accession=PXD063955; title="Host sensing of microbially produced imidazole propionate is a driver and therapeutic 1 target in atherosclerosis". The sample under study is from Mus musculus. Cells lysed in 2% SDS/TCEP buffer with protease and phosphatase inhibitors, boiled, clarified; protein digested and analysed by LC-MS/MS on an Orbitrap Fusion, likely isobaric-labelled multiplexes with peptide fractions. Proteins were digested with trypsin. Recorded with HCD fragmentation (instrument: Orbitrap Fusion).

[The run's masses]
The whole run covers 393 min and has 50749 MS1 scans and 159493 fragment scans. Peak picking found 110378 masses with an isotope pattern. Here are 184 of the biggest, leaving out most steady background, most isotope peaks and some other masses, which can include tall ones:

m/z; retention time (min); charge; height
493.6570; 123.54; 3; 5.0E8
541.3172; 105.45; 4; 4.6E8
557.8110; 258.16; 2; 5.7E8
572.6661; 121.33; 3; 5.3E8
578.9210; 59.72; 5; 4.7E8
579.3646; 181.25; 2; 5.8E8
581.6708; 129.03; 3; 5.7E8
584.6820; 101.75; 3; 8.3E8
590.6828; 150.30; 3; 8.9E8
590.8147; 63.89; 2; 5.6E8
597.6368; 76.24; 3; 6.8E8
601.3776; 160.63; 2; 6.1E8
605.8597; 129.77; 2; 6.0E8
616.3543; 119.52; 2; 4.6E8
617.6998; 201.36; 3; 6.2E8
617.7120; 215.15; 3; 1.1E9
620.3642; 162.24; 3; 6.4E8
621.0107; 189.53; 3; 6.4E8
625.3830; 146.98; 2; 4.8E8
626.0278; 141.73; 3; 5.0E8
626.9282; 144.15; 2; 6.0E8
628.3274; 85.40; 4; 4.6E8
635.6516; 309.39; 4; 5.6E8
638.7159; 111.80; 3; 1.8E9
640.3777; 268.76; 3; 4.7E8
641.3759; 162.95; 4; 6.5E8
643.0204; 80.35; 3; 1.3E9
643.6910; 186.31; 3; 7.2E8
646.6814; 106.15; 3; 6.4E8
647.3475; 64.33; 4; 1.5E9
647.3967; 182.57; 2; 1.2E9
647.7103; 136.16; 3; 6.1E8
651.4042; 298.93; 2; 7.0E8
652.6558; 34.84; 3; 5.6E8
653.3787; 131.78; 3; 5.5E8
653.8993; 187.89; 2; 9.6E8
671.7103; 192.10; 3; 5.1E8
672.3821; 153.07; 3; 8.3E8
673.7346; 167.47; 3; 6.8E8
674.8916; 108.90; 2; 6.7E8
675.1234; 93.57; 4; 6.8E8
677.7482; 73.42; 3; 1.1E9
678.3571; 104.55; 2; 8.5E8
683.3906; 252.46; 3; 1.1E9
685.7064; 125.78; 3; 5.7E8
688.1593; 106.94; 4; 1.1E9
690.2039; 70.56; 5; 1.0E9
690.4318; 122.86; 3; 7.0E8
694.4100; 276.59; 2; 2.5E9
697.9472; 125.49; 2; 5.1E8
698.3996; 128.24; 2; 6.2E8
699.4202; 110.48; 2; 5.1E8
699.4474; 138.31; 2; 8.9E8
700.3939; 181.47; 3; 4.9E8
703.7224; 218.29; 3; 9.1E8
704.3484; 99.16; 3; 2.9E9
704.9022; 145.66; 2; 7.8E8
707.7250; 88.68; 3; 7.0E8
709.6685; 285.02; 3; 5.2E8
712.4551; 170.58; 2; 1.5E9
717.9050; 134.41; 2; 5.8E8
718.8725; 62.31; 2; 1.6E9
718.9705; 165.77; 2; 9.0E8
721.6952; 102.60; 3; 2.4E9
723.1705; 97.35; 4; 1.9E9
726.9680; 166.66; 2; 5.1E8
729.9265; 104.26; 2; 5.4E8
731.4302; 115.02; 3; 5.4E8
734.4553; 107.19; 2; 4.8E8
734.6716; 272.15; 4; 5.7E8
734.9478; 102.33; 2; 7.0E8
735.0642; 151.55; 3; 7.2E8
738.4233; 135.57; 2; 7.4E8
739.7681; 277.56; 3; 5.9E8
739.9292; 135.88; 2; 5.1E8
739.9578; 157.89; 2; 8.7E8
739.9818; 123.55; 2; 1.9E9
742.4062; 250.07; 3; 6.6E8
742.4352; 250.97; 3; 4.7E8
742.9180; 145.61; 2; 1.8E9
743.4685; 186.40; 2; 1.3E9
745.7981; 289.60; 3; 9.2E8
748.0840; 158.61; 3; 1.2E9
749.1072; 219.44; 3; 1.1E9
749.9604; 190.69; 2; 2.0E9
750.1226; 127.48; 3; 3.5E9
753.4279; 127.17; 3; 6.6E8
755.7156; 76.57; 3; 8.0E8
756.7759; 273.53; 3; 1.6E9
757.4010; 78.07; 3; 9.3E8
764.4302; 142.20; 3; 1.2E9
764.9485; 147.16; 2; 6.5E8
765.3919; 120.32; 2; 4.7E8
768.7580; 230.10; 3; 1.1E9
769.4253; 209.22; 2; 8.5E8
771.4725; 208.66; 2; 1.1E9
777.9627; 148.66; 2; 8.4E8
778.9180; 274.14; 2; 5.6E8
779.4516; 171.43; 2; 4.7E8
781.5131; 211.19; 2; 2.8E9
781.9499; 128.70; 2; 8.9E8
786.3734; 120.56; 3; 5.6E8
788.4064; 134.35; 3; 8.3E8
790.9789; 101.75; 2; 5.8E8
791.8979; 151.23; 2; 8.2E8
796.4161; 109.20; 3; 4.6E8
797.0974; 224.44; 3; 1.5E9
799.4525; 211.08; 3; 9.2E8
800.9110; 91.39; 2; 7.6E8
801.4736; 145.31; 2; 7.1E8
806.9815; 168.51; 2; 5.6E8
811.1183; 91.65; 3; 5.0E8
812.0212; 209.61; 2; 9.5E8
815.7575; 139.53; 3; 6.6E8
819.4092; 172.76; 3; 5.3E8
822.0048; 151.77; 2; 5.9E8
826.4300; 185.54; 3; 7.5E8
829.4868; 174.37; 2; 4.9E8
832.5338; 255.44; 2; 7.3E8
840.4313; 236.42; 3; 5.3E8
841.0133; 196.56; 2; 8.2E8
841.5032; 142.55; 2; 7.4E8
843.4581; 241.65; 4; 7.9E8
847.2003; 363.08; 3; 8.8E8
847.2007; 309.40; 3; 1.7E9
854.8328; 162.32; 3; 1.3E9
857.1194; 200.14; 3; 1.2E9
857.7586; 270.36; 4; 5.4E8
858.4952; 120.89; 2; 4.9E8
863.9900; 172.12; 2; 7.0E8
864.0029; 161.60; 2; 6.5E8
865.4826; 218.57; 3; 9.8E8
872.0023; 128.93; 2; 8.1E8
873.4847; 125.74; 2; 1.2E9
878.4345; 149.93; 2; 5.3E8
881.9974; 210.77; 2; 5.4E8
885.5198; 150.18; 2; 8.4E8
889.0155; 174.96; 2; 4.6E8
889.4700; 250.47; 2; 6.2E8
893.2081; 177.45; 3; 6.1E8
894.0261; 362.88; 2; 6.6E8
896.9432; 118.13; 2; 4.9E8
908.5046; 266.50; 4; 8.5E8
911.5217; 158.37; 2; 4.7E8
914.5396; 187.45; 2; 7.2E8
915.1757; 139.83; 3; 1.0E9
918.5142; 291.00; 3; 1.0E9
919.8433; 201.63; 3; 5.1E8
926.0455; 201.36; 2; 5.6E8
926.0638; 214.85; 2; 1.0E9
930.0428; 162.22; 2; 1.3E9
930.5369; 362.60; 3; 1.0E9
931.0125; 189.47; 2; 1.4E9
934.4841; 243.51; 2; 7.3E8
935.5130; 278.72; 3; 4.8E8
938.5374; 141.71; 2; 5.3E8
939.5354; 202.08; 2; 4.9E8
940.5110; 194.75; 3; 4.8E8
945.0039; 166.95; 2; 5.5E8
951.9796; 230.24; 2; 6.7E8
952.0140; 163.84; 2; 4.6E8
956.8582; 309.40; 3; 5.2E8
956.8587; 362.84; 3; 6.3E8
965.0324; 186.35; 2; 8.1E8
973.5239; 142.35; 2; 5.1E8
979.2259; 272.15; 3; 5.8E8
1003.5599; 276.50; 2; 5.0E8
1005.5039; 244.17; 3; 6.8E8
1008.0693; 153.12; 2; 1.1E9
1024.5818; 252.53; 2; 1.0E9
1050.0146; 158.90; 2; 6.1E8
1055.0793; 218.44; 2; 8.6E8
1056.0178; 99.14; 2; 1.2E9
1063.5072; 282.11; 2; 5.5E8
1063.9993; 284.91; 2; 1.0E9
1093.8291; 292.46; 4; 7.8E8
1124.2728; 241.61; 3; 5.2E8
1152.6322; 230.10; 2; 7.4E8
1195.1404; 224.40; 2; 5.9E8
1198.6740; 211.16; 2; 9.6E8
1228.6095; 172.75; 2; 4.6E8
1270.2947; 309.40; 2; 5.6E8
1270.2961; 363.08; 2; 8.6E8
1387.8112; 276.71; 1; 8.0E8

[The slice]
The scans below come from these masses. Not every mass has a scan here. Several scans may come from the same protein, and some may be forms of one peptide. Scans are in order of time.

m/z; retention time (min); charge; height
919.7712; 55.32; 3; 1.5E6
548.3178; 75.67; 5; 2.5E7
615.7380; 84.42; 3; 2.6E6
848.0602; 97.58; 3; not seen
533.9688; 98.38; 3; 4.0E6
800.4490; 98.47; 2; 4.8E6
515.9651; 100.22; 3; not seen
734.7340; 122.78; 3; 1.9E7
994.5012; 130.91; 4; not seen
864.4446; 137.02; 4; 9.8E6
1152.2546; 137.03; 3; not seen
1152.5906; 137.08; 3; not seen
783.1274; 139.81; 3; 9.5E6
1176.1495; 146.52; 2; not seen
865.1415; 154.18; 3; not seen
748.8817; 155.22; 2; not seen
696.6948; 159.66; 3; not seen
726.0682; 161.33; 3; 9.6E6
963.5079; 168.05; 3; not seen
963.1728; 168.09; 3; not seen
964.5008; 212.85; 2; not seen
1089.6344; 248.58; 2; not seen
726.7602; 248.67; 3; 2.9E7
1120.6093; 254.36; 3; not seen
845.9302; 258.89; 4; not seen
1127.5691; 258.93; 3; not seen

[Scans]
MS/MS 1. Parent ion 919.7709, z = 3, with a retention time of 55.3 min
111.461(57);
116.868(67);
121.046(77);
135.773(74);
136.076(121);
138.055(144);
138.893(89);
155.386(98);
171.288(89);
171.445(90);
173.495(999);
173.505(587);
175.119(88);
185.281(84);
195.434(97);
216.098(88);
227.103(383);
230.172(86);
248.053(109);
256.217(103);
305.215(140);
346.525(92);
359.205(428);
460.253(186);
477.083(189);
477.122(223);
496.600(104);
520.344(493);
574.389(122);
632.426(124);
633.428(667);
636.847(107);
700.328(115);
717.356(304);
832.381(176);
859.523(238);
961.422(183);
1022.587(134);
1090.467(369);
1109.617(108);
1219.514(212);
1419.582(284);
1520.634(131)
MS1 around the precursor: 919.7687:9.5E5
Putative IDs:
1) SK(tmtpro)LPEYSQTAEEEEDQETPSR: 0.99
Protein: Apoptotic chromatin condensation inducer in the nucleus (Acin1, Q9JIX8)
What each peak is: 175.12 y1, 359.21 y3, 460.25 y4, 717.36 y6, 832.38 y7, 961.42 y8, 1090.47 y9, 1219.51 y10, 1419.58 y12, 1520.63 y13, 520.34 b2, 633.43 b3, 859.52 b5, 1022.59 b6, 1109.62 b7, 700.33 y6-NH3, 216.10 internal SQ, 227.10 internal PE, 136.08 imm(Y), 305.22 whole tag

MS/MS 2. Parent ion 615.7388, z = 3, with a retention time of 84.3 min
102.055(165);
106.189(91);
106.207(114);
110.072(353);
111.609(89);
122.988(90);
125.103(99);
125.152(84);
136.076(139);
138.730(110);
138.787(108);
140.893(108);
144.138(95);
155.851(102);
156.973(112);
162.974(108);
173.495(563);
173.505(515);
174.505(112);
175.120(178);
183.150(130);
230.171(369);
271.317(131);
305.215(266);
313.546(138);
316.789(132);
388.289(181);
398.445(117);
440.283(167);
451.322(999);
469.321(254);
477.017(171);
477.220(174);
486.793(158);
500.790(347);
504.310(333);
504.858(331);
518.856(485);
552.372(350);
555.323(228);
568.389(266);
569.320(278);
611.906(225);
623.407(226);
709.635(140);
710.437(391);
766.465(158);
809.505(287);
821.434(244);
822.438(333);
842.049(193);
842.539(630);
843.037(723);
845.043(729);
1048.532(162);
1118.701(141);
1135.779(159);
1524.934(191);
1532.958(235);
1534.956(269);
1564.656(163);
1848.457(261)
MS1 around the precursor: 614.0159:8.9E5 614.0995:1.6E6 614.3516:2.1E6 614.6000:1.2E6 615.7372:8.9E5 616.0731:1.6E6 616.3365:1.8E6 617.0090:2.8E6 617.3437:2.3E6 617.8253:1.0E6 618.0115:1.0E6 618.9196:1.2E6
Putative IDs:
1) (tmtpro)-K(tmtpro)ISVVSATK(tmtpro): 0.99
Protein: Apoptotic chromatin condensation inducer in the nucleus (Acin1, Q9JIX8)
What each peak is: 451.32 y1, 552.37 y2, 623.41 y3, 710.44 y4, 809.51 y5, 469.32 b3^2+, 518.86 b4^2+, 1135.78 b5, 568.39 b5^2+, 611.91 b6^2+, 305.22 whole tag

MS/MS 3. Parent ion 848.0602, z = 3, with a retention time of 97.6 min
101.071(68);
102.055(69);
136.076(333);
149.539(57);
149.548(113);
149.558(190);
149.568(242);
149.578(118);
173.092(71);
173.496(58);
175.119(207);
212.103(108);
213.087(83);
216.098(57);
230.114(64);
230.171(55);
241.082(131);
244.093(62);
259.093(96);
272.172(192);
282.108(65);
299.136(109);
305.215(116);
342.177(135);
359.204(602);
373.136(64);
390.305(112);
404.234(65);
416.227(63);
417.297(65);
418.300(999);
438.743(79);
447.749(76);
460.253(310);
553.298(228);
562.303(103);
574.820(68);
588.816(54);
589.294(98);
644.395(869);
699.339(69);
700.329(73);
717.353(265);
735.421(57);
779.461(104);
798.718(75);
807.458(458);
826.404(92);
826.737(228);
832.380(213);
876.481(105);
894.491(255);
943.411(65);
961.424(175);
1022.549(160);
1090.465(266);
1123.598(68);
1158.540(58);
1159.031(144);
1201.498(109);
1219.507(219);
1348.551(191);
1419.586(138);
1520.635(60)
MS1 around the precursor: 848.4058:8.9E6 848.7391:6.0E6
Compared with scan 1, this peptide measures about 215.13 Da lighter. Shared peaks include that scan's y4, y6, y7, y8, y9, y10, y12 and y13. Moved by the same mass: scan 1's b3 to 418.30 (b1 here), b5 to 644.40 (b3 here), b6 to 807.46 (b4 here), b7 to 894.49 (b5 here).
Putative IDs:
1) (tmtpro)-LPEYSQTAEEEEDQETPSR: 0.99
Protein: Apoptotic chromatin condensation inducer in the nucleus (Acin1, Q9JIX8)
What each peak is: 175.12 y1, 359.20 y3, 460.25 y4, 589.29 y5, 717.35 y6, 832.38 y7, 961.42 y8, 1090.47 y9, 1219.51 y10, 1348.55 y11, 1419.59 y12, 1520.64 y13, 418.30 b1, 644.40 b3, 807.46 b4, 894.49 b5, 1022.55 b6, 1123.60 b7, 342.18 y3-NH3, 699.34 y6-H2O, 700.33 y6-NH3, 943.41 y8-H2O, 1201.50 y10-H2O, 876.48 b5-H2O, 390.31 a1, 779.46 a4, 173.09 internal TA, 212.10 internal QT-H2O, 216.10 internal SQ, 230.11 internal QT, 241.08 internal EE-H2O, 244.09 internal DQ, 259.09 internal EE, 373.14 internal EDQ, 101.07 imm(Q), 102.06 imm(E), 136.08 imm(Y), 305.22 whole tag

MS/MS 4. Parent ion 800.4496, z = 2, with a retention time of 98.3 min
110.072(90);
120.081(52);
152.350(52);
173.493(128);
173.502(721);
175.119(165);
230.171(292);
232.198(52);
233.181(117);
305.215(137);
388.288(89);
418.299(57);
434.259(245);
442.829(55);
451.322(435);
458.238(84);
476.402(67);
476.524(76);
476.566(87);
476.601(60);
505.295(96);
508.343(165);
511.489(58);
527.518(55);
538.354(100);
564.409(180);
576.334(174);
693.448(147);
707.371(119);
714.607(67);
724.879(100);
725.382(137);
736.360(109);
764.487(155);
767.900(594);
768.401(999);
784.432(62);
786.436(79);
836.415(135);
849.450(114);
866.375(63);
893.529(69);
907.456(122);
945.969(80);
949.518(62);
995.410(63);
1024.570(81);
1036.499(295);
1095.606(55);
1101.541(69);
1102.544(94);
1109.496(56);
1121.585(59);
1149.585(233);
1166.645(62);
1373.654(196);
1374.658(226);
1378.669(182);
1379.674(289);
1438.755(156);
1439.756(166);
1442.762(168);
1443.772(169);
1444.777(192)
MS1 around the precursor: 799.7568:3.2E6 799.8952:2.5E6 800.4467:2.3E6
Putative IDs:
1) (tmtpro)-EAAMEAEIK(tmtpro): 0.99
Protein: Transcription elongation regulator 1 (Tcerg1, Q8CGF7)
What each peak is: 451.32 y1, 564.41 y2, 693.45 y3, 764.49 y4, 893.53 y5, 1024.57 y6, 1095.61 y7, 1166.65 y8, 434.26 b1, 505.30 b2, 576.33 b3, 707.37 b4, 836.42 b5, 907.46 b6, 1036.50 b7, 1149.59 b8, 1121.59 a8, 305.22 whole tag

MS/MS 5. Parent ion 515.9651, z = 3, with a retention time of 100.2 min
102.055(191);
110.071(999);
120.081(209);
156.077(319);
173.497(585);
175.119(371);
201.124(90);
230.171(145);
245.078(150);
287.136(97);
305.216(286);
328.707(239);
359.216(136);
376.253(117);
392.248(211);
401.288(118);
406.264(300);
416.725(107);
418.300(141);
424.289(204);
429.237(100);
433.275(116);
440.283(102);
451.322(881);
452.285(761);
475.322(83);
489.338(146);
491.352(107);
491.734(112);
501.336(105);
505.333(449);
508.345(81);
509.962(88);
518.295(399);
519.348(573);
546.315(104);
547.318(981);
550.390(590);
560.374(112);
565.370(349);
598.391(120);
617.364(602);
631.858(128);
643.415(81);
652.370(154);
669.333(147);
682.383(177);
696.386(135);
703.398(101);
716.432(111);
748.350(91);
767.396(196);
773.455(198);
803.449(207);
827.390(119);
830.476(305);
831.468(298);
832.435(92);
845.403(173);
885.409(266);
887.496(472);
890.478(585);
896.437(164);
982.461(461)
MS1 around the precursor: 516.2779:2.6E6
Putative IDs:
1) (tmtpro)-TLHSC(cam)LELLR: 0.99
Protein: Double-strand break repair protein MRE11 (Mre11, Q61216)
What each peak is: 175.12 y1, 401.29 y3, 643.42 y5, 803.45 y6, 890.48 y7, 406.26 b1, 519.35 b2, 328.71 b3^2+, 501.34 b2-H2O, 491.35 a2, 509.96 prec-H2O^3+, 102.06 imm(E), 110.07 imm(H), 305.22 whole tag
Likely interfering peptide: (tmtpro)-AGNLGGGVVTIER [z=3] - 433.28 b2, 518.30 y4, 547.32 b3, 617.36 y5, 716.43 y6, 773.46 y7, 830.48 y8, 831.47 b7, 887.50 y9

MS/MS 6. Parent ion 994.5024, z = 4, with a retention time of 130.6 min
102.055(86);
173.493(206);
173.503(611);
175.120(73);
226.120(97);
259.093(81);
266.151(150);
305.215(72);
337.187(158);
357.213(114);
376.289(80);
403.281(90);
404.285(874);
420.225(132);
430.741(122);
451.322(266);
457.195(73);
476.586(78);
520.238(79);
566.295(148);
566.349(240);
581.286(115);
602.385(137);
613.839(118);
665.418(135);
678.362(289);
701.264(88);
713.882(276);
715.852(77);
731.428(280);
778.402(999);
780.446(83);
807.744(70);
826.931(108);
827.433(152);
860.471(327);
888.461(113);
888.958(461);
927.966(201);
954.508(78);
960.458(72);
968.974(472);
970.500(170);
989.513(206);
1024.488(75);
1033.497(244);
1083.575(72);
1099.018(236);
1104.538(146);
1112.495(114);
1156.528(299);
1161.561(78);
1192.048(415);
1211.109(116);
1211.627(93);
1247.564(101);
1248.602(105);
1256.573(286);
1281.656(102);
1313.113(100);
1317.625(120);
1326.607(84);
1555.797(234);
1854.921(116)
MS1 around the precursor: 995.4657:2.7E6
Putative IDs:
1) (tmtpro)-K(tmtpro)C(cam)EAEEAEPPAATQPQTSETQISHLLESER: 0.90
Protein: Apoptotic chromatin condensation inducer in the nucleus (Acin1, Q9JIX8)
What each peak is: 175.12 y1, 520.24 y4, 970.50 y8, 1083.58 y9, 1854.92 y16, 927.97 y16^2+, 613.84 b5^2+, 678.36 b6^2+, 713.88 b7^2+, 1555.80 b8, 778.40 b8^2+, 826.93 b9^2+, 266.15 internal PPA, 337.19 internal PPAA, 566.30 internal PPAATQ, 102.06 imm(E), 305.22 whole tag, 827.43 b9^2+ isotope

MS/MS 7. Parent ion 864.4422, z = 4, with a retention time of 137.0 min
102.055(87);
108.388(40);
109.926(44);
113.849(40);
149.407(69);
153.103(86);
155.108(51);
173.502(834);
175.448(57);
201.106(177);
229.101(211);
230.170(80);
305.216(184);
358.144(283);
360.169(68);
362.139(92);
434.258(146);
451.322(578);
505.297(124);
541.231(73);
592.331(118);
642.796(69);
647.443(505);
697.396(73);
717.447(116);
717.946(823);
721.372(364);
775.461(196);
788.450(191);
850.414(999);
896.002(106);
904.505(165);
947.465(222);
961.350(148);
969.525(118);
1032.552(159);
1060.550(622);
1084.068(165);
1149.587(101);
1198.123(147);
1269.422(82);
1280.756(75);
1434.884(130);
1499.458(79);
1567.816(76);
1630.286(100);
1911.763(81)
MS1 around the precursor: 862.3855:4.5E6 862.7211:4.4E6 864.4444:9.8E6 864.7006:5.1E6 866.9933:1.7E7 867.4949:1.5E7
Putative IDs:
1) (tmtpro)-EASEEPLPMETEEEDPK(tmtpro)EEPVK(tmtpro): 0.99
Protein: Transcription elongation regulator 1 (Tcerg1, Q8CGF7)
What each peak is: 451.32 y1, 647.44 y3, 1434.88 y7, 717.95 y7^2+, 775.46 y8^2+, 904.51 y10^2+, 1084.07 y13^2+, 1149.59 y14^2+, 1198.12 y15^2+, 434.26 b1, 505.30 b2, 592.33 b3, 721.37 b4, 850.41 b5, 947.47 b6, 1060.55 b7, 1032.55 a7, 201.11 internal PM-CO, 229.10 internal PM, 358.14 internal PME, 362.14 internal MET, 788.45 internal PK(tmtpro)EE, 102.06 imm(E), 305.22 whole tag

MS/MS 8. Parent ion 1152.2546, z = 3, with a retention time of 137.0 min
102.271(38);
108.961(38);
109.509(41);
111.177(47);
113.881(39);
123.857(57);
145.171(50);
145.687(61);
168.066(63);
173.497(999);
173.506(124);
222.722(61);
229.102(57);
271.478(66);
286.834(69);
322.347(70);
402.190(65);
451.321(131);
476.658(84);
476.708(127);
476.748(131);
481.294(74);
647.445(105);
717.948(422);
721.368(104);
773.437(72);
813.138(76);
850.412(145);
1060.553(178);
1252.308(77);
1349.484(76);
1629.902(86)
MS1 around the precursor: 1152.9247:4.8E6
Same neutral mass as scan 7, in a different charge state and at about the same time. The peaks in common include scan 7's b4, b5, b7, y1, y3 and y7^2+.
Putative IDs:
1) (tmtpro)-EASEEPLPMETEEEDPK(tmtpro)EEPVK(tmtpro): 0.90
Protein: Transcription elongation regulator 1 (Tcerg1, Q8CGF7)
What each peak is: 451.32 y1, 647.45 y3, 717.95 y7^2+, 721.37 b4, 850.41 b5, 1060.55 b7

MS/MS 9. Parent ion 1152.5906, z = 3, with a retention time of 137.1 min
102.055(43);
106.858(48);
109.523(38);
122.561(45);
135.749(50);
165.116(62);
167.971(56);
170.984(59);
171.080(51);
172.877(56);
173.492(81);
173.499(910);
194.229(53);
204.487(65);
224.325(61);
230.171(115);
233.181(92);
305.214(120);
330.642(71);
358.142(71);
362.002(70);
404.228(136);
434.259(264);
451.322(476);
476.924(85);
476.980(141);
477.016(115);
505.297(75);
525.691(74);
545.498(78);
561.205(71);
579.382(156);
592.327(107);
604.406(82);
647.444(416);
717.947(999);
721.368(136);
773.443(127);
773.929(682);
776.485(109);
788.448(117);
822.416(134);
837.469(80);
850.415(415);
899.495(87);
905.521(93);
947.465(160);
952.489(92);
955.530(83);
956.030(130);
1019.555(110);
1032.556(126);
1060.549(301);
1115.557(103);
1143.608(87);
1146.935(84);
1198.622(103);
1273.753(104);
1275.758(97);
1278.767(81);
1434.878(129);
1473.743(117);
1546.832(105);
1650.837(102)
Putative IDs:
1) (tmtpro)-EASEEPLPMETEEEDPK(tmtpro)EEPVK(tmtpro) at M+1: 0.99
Protein: Transcription elongation regulator 1 (Tcerg1, Q8CGF7)
What each peak is: 451.32 y1, 647.44 y3, 776.49 y4, 905.52 y5, 1434.88 y7, 717.95 y7^2+, 1019.56 y12^2+, 434.26 b1, 505.30 b2, 592.33 b3, 721.37 b4, 850.42 b5, 947.47 b6, 1060.55 b7, 822.42 a5, 1032.56 a7, 358.14 internal PME, 788.45 internal PK(tmtpro)EE, 102.06 imm(E), 305.21 whole tag

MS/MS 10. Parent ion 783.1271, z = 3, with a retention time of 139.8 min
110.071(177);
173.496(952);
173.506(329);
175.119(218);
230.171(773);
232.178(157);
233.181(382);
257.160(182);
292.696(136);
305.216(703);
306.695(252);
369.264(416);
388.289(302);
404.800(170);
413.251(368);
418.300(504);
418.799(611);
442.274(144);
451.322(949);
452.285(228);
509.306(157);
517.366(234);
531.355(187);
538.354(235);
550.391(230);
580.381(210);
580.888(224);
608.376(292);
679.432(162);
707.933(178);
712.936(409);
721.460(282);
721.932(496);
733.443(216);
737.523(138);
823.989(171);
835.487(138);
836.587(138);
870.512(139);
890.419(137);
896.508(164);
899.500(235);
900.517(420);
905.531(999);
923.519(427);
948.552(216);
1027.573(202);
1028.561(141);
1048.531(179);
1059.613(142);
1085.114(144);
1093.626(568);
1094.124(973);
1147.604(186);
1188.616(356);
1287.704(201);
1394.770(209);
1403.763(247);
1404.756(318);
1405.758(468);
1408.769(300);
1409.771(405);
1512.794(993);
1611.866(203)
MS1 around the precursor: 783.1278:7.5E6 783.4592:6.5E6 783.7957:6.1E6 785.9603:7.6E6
Putative IDs:
1) (tmtpro)-FGVLSDSK(tmtpro)PEEVK(tmtpro): 0.99
Protein: Nuclear pore complex protein Nup153 (Nup153, E9Q3G8)
What each peak is: 451.32 y1, 550.39 y2, 679.43 y3, 905.53 y5, 712.94 y7^2+, 870.51 y10^2+, 948.55 y12^2+, 452.29 b1, 509.31 b2, 608.38 b3, 721.46 b4, 923.52 b6, 721.93 b8^2+, 899.50 b11^2+, 580.38 a3, 305.22 whole tag
Likely interfering peptide: (tmtpro)-LVSEYMSK(tmtpro) [z=2] - 517.37 b2, 538.35 y2, 733.44 b4, 896.51 b5, 1048.53 y6, 1147.60 y7

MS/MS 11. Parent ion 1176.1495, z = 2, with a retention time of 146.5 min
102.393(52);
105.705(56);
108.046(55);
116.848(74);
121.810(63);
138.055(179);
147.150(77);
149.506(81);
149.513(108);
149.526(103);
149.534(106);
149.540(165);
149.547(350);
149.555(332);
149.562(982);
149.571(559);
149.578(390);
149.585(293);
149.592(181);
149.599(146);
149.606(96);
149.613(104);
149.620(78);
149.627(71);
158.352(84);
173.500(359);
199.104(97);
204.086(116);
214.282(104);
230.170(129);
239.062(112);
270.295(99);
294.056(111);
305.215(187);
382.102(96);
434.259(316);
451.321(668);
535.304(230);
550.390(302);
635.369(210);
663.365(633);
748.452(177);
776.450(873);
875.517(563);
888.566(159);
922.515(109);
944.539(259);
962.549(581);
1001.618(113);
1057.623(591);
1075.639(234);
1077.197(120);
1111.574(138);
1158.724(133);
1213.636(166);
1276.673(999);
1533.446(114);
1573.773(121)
Putative IDs:
1) (tmtpro)-ETQIVSLPQEENEVK(tmtpro): 0.99
Protein: Apoptotic chromatin condensation inducer in the nucleus (Acin1, Q9JIX8)
What each peak is: 451.32 y1, 550.39 y2, 922.52 y5, 1276.67 y8, 434.26 b1, 535.30 b2, 663.37 b3, 776.45 b4, 875.52 b5, 962.55 b6, 1075.64 b7, 944.54 b6-H2O, 1057.62 b7-H2O, 635.37 a3, 748.45 a4, 305.22 whole tag

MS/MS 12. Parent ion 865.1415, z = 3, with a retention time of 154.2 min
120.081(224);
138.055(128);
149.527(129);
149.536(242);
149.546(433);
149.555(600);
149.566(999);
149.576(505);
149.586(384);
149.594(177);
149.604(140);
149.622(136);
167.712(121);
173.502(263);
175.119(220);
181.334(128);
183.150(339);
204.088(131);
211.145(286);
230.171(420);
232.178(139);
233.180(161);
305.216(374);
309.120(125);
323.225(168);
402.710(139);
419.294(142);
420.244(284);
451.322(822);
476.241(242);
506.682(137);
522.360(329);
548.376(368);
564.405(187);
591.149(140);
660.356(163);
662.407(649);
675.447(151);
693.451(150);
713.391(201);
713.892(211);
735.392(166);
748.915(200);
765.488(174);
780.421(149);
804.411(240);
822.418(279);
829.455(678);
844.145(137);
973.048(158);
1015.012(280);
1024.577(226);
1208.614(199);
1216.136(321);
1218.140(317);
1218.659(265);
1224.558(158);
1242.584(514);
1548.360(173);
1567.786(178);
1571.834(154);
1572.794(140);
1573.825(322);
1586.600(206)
Putative IDs:
1) (tmtpro)-DIDSEK(tmtpro)EAAMEAEIK(tmtpro) at M+2: 0.90
Protein: Transcription elongation regulator 1 (Tcerg1, Q8CGF7)
What each peak is: 451.32 y1, 564.41 y2, 693.45 y3, 1024.58 y6, 420.24 b1, 735.39 b4, 713.39 b7^2+, 748.92 b8^2+, 675.45 y3-H2O, 305.22 whole tag, 713.89 b7^2+ isotope

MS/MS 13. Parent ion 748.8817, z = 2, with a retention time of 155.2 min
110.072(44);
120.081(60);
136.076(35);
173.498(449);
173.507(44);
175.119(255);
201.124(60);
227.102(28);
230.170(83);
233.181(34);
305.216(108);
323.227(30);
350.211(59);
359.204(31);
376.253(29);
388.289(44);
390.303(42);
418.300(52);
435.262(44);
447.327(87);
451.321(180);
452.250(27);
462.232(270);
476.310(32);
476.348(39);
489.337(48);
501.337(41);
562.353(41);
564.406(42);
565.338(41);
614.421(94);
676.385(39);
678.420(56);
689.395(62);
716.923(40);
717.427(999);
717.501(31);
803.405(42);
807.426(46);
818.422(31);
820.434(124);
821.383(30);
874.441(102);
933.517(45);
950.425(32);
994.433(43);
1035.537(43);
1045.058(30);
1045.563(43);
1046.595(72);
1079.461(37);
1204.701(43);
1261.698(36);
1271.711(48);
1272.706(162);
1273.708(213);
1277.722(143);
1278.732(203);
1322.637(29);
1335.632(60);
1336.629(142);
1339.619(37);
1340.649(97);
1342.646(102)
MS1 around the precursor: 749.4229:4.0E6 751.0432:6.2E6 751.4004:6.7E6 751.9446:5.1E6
Putative IDs:
1) (tmtpro)-IEEMLDSAER: 0.99
Protein: Double-strand break repair protein MRE11 (Mre11, Q61216)
What each peak is: 175.12 y1, 462.23 y4, 821.38 y7, 950.43 y8, 1079.46 y9, 418.30 b1, 676.39 b3, 807.43 b4, 1035.54 b6, 390.30 a1, 305.22 whole tag

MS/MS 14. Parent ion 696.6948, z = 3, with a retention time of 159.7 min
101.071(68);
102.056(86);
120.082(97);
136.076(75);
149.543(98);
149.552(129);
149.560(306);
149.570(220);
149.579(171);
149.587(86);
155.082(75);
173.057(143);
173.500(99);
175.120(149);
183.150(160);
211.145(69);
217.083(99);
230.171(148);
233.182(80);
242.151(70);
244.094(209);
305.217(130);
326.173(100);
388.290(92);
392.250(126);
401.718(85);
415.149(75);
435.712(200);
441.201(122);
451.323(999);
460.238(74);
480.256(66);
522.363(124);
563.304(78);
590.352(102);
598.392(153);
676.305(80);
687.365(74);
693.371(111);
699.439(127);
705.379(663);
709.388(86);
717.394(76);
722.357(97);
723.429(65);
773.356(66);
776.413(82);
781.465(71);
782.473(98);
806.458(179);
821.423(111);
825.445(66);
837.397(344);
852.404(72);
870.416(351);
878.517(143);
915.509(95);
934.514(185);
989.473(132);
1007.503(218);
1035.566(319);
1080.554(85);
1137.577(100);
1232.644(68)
Putative IDs:
1) (tmtpro)-SPTDPLDDEDTFK(tmtpro): 0.99
Protein: Double-strand break repair protein MRE11 (Mre11, Q61216)
What each peak is: 451.32 y1, 598.39 y2, 699.44 y3, 392.25 b1, 590.35 b3, 705.38 b4, 915.51 b6, 687.37 b4-H2O, 326.17 internal DPL, 441.20 internal DPLD, 102.06 imm(E), 120.08 imm(F), 305.22 whole tag

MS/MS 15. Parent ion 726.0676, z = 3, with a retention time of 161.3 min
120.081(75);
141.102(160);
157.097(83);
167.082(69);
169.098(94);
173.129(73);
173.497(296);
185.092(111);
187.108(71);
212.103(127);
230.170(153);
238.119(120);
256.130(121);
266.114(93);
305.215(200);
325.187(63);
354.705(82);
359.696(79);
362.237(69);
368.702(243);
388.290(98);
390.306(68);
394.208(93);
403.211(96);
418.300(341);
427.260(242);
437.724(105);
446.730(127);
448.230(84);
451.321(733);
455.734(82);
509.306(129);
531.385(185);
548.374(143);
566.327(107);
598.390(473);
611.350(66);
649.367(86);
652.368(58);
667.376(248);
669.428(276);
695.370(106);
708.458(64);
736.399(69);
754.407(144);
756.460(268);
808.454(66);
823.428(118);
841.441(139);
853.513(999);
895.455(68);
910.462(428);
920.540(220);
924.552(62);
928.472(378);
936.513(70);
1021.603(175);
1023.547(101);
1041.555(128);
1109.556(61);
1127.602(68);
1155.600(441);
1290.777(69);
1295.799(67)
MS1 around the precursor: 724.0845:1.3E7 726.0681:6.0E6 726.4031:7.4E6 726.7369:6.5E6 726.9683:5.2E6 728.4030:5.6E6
Putative IDs:
1) (tmtpro)-GFGTSSSLNPAPSAFK(tmtpro): 0.99
Protein: Nuclear pore complex protein Nup153 (Nup153, E9Q3G8)
What each peak is: 451.32 y1, 598.39 y2, 669.43 y3, 756.46 y4, 853.51 y5, 427.26 y5^2+, 924.55 y6, 1021.60 y7, 362.24 b1, 509.31 b2, 566.33 b3, 667.38 b4, 754.41 b5, 841.44 b6, 928.47 b7, 1041.56 b8, 1155.60 b9, 649.37 b4-H2O, 736.40 b5-H2O, 823.43 b6-H2O, 910.46 b7-H2O, 1023.55 b8-H2O, 1127.60 a9, 141.10 internal PA-CO, 157.10 internal PS-CO, 167.08 internal PS-H2O, 169.10 internal PA, 185.09 internal PS, 212.10 internal NP, 238.12 internal APS-H2O, 256.13 internal APS, 325.19 internal LNP, 120.08 imm(F), 305.22 whole tag

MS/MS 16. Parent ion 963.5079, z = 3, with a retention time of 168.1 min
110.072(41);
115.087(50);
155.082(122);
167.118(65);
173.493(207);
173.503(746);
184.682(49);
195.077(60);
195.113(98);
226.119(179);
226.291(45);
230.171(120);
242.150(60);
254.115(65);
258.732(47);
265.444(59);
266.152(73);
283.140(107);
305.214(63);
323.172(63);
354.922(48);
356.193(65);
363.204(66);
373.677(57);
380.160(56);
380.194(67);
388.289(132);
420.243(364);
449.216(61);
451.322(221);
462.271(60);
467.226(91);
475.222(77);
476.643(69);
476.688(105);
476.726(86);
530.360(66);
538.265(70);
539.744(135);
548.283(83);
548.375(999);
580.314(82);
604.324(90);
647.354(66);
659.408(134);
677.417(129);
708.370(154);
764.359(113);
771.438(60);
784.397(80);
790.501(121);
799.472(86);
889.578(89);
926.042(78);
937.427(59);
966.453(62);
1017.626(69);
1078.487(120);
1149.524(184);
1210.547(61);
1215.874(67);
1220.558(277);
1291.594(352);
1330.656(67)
Putative IDs:
1) (tmtpro)-DPSC(cam)GQEAAAPSGPQLQVLEPK(tmtpro) at M+1: 0.95
Protein: Apoptotic chromatin condensation inducer in the nucleus (Acin1, Q9JIX8)
What each peak is: 451.32 y1, 548.38 y2, 677.42 y3, 790.50 y4, 889.58 y5, 1017.63 y6, 420.24 b1, 604.32 b3, 764.36 b4, 1078.49 b7, 1149.52 b8, 1220.56 b9, 1291.59 b10, 659.41 y3-H2O, 155.08 internal GP, 226.12 internal PQ, 242.15 internal QL, 283.14 internal GPQ, 467.23 internal PSGPQ, 580.31 internal PSGPQL, 305.21 whole tag

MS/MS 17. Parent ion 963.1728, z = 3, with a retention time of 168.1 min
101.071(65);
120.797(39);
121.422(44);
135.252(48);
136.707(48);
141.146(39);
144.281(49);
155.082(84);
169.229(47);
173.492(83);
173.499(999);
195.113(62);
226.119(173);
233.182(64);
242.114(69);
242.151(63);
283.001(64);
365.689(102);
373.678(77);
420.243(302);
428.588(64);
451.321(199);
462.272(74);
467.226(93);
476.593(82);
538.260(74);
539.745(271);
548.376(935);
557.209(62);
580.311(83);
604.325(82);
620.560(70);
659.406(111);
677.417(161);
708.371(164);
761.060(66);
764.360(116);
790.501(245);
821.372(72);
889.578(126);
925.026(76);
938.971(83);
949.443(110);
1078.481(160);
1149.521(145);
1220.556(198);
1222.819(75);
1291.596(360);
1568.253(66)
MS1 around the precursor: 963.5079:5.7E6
Putative IDs:
1) (tmtpro)-DPSC(cam)GQEAAAPSGPQLQVLEPK(tmtpro): 0.99
Protein: Apoptotic chromatin condensation inducer in the nucleus (Acin1, Q9JIX8)
What each peak is: 451.32 y1, 548.38 y2, 677.42 y3, 790.50 y4, 889.58 y5, 420.24 b1, 604.33 b3, 764.36 b4, 821.37 b5, 949.44 b6, 1078.48 b7, 1149.52 b8, 1220.56 b9, 1291.60 b10, 659.41 y3-H2O, 155.08 internal GP, 226.12 internal PQ, 242.11 internal PSG, 242.15 internal QL, 467.23 internal PSGPQ, 580.31 internal PSGPQL, 101.07 imm(Q)

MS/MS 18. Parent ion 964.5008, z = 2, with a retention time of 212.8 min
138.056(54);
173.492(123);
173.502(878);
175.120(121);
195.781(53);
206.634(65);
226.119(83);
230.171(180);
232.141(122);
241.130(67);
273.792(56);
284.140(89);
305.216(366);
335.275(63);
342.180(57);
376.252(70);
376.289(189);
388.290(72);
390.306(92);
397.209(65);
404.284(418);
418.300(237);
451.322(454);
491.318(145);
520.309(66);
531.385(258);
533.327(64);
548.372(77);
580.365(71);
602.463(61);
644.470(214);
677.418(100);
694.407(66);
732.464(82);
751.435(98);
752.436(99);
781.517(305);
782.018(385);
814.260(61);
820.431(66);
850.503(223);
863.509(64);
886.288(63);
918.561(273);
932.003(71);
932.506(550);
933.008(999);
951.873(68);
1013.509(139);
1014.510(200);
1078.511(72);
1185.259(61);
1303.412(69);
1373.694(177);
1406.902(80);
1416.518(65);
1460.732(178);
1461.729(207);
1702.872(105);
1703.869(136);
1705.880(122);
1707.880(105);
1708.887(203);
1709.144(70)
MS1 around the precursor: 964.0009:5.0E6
Putative IDs: unknown

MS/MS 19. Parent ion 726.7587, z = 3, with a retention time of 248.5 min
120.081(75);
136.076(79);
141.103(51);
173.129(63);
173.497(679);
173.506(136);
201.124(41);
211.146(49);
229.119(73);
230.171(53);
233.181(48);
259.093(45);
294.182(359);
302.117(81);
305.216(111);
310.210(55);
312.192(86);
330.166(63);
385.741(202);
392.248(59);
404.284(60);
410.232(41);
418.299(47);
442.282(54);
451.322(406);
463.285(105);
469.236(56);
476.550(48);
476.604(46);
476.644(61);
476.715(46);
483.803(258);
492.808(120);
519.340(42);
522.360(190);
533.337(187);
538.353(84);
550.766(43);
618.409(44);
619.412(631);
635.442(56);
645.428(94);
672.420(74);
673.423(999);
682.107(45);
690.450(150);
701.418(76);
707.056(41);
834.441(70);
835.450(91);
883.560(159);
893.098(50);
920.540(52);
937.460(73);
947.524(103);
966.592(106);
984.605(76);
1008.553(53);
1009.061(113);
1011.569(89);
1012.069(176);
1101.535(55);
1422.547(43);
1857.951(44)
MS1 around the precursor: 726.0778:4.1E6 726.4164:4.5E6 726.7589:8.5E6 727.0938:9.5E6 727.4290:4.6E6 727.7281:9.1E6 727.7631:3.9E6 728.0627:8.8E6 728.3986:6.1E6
Putative IDs:
1) (tmtpro)-SAPLPLTVEEFAPAK(tmtpro): 0.99
Protein: Apoptotic chromatin condensation inducer in the nucleus (Acin1, Q9JIX8)
What each peak is: 451.32 y1, 522.36 y2, 619.41 y3, 310.21 y3^2+, 690.45 y4, 392.25 b1, 463.29 b2, 673.42 b4, 883.56 b6, 984.61 b7, 966.59 b7-H2O, 645.43 a4, 294.18 internal PLT-H2O, 312.19 internal PLT, 330.17 internal TVE, 120.08 imm(F), 305.22 whole tag

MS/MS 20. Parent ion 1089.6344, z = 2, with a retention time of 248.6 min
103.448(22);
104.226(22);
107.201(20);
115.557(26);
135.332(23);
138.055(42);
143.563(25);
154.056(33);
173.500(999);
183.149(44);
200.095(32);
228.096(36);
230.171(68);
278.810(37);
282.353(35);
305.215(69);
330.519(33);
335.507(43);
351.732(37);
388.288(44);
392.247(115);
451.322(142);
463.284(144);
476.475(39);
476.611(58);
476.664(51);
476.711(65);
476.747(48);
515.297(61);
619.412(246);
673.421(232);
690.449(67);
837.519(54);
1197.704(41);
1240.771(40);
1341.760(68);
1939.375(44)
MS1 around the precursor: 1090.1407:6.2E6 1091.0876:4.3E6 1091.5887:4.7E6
Same neutral mass as scan 19, at another charge and at about the same time. The peaks in common include scan 19's b1, b2, b4, y1, y3 and y4.
Putative IDs:
1) (tmtpro)-SAPLPLTVEEFAPAK(tmtpro): 0.99
Protein: Apoptotic chromatin condensation inducer in the nucleus (Acin1, Q9JIX8)
What each peak is: 451.32 y1, 619.41 y3, 690.45 y4, 837.52 y5, 392.25 b1, 463.28 b2, 673.42 b4, 1341.76 b10, 305.22 whole tag

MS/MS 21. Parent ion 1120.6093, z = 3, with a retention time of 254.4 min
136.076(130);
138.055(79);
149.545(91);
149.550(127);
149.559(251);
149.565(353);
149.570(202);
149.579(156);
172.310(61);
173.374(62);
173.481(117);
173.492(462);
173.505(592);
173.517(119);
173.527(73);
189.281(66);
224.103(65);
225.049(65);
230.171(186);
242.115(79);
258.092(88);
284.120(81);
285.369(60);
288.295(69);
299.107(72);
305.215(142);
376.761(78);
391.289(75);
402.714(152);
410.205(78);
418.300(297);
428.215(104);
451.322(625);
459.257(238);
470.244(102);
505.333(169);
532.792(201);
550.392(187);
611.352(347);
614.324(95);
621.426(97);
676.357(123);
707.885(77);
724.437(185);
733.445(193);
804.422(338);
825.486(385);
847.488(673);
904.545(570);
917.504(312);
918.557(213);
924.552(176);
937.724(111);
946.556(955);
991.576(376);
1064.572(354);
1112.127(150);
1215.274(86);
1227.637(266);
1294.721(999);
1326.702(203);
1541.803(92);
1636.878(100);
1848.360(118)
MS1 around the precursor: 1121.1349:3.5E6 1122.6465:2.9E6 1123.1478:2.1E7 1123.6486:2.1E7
Putative IDs:
1) (tmtpro)-NEQQLFYVSQPGSSVVTSLSPGEAVK(tmtpro): 0.90
Protein: Double-strand break repair protein MRE11 (Mre11, Q61216)
What each peak is: 451.32 y1, 550.39 y2, 621.43 y3, 904.55 y6, 991.58 y7, 676.36 b3, 804.42 b4, 917.50 b5, 1064.57 b6, 1227.64 b7, 1326.70 b8, 1541.80 b10, 733.45 y4-NH3, 224.10 internal PGS-H2O, 242.12 internal PGS, 410.21 internal FYV, 428.22 internal PGSSV, 136.08 imm(Y), 305.22 whole tag
Likely interfering peptide: (tmtpro)-LSVENVPC(cam)IVTLC(cam)K(tmtpro) [z=2] - 505.33 b2, 611.35 y2, 724.44 y3, 825.49 y4, 847.49 b5, 924.55 y5, 946.56 b6, 1294.72 y8, 1636.88 y11

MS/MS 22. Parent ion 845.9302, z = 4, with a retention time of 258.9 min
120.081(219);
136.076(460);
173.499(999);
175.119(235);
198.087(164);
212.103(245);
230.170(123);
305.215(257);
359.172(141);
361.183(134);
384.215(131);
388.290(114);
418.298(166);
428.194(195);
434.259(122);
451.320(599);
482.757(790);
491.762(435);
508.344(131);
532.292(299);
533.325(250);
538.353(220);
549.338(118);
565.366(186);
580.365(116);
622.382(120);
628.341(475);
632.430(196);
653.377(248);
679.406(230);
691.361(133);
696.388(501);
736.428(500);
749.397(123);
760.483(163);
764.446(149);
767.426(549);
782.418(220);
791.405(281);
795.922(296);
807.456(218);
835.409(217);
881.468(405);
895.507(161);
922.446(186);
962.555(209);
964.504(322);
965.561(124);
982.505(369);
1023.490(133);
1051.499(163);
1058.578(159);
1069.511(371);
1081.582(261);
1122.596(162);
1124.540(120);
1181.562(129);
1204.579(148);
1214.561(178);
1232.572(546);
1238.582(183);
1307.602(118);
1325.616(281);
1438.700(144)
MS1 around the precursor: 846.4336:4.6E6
Putative IDs:
1) (tmtpro)-EQESGFSYPNFSIPAAN(deam)GLSSGVGGGGGK(tmtpro): 0.75
2) (tmtpro)-EQESGFSYPNFSIPAANGLSSGVGGGGGK(tmtpro) at M+1: 0.10
3) something unlisted: 0.15
Protein: Nuclear pore complex protein Nup153 (Nup153, E9Q3G8)
What each peak is, assuming the first: 451.32 y1, 508.34 y2, 565.37 y3, 622.38 y4, 679.41 y5, 736.43 y6, 795.92 y16^2+, 434.26 b1, 691.36 b3, 835.41 b5, 1069.51 b7, 1232.57 b8, 1051.50 b7-H2O, 1214.56 b8-H2O, 1204.58 a8, 359.17 internal PNF, 120.08 imm(F), 136.08 imm(Y), 305.22 whole tag

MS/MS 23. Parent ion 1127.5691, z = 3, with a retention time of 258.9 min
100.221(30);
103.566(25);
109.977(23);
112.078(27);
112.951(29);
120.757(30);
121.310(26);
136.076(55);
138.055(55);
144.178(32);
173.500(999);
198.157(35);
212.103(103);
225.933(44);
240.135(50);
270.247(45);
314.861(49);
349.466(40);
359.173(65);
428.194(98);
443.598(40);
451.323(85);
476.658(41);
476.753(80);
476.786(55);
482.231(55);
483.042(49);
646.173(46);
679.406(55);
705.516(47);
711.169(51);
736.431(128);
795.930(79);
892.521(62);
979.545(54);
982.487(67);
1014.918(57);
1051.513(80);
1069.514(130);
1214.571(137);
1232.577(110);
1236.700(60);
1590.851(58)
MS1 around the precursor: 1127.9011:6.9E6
Putative IDs:
1) (tmtpro)-EQESGFSYPNFSIPAAN(deam)GLSSGVGGGGGK(tmtpro): 0.90
Protein: Nuclear pore complex protein Nup153 (Nup153, E9Q3G8)
What each peak is: 451.32 y1, 679.41 y5, 736.43 y6, 892.52 y8, 979.55 y9, 1236.70 y12, 1590.85 y16, 795.93 y16^2+, 982.49 b6, 1069.51 b7, 1232.58 b8, 1051.51 b7-H2O, 1214.57 b8-H2O, 240.14 internal PAA, 359.17 internal PNF, 136.08 imm(Y)

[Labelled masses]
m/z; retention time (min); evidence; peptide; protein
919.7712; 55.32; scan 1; SK(tmtpro)LPEYSQTAEEEEDQETPSR; Acin1
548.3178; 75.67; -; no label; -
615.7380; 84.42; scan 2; (tmtpro)-K(tmtpro)ISVVSATK(tmtpro); Acin1
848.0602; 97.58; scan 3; (tmtpro)-LPEYSQTAEEEEDQETPSR; Acin1
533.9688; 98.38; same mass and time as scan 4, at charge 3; (tmtpro)-EAAMEAEIK(tmtpro); Tcerg1
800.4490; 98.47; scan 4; (tmtpro)-EAAMEAEIK(tmtpro); Tcerg1
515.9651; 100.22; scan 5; (tmtpro)-TLHSC(cam)LELLR; Mre11
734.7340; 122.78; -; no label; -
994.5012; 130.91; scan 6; (tmtpro)-K(tmtpro)C(cam)EAEEAEPPAATQPQTSETQISHLLESER; Acin1
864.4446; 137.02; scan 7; (tmtpro)-EASEEPLPMETEEEDPK(tmtpro)EEPVK(tmtpro); Tcerg1
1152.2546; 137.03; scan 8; (tmtpro)-EASEEPLPMETEEEDPK(tmtpro)EEPVK(tmtpro); Tcerg1
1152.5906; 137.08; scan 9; (tmtpro)-EASEEPLPMETEEEDPK(tmtpro)EEPVK(tmtpro) at M+1; Tcerg1
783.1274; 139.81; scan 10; (tmtpro)-FGVLSDSK(tmtpro)PEEVK(tmtpro); Nup153
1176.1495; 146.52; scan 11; (tmtpro)-ETQIVSLPQEENEVK(tmtpro); Acin1
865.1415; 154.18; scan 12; (tmtpro)-DIDSEK(tmtpro)EAAMEAEIK(tmtpro) at M+2; Tcerg1
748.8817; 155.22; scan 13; (tmtpro)-IEEMLDSAER; Mre11
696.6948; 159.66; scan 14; (tmtpro)-SPTDPLDDEDTFK(tmtpro); Mre11
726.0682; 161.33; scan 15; (tmtpro)-GFGTSSSLNPAPSAFK(tmtpro); Nup153
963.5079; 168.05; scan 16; (tmtpro)-DPSC(cam)GQEAAAPSGPQLQVLEPK(tmtpro) at M+1; Acin1
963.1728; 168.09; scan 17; (tmtpro)-DPSC(cam)GQEAAAPSGPQLQVLEPK(tmtpro); Acin1
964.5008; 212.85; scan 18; no label; -
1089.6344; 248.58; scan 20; (tmtpro)-SAPLPLTVEEFAPAK(tmtpro); Acin1
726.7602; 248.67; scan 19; (tmtpro)-SAPLPLTVEEFAPAK(tmtpro); Acin1
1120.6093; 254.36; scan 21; (tmtpro)-NEQQLFYVSQPGSSVVTSLSPGEAVK(tmtpro); Mre11
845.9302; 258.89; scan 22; (tmtpro)-EQESGFSYPNFSIPAAN(deam)GLSSGVGGGGGK(tmtpro) (uncertain); Nup153
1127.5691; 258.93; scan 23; (tmtpro)-EQESGFSYPNFSIPAAN(deam)GLSSGVGGGGGK(tmtpro); Nup153

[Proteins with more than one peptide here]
- Scans 1, 2, 3, 6, 11, 16, 17, 19 and 20: 7 peptides of Apoptotic chromatin condensation inducer in the nucleus (Acin1, Q9JIX8). These scans cover residues 236-256, 364-378, 526-540, 673-694, 732-761 and 823-831 of its 1338 residues.
- Scans 4, 7, 8, 9 and 12: 3 peptides of Transcription elongation regulator 1 (Tcerg1, Q8CGF7). These scans cover residues 481-502 and 637-651 of its 1100 residues.
- Scans 5, 13, 14 and 21: 4 peptides of Double-strand break repair protein MRE11 (Mre11, Q61216). These scans cover residues 2-14, 71-80, 256-281 and 340-349 of its 706 residues.
- Scans 10, 15, 22 and 23: 3 peptides of Nuclear pore complex protein Nup153 (Nup153, E9Q3G8). These scans cover residues 419-447, 878-893 and 950-962 of its 1462 residues.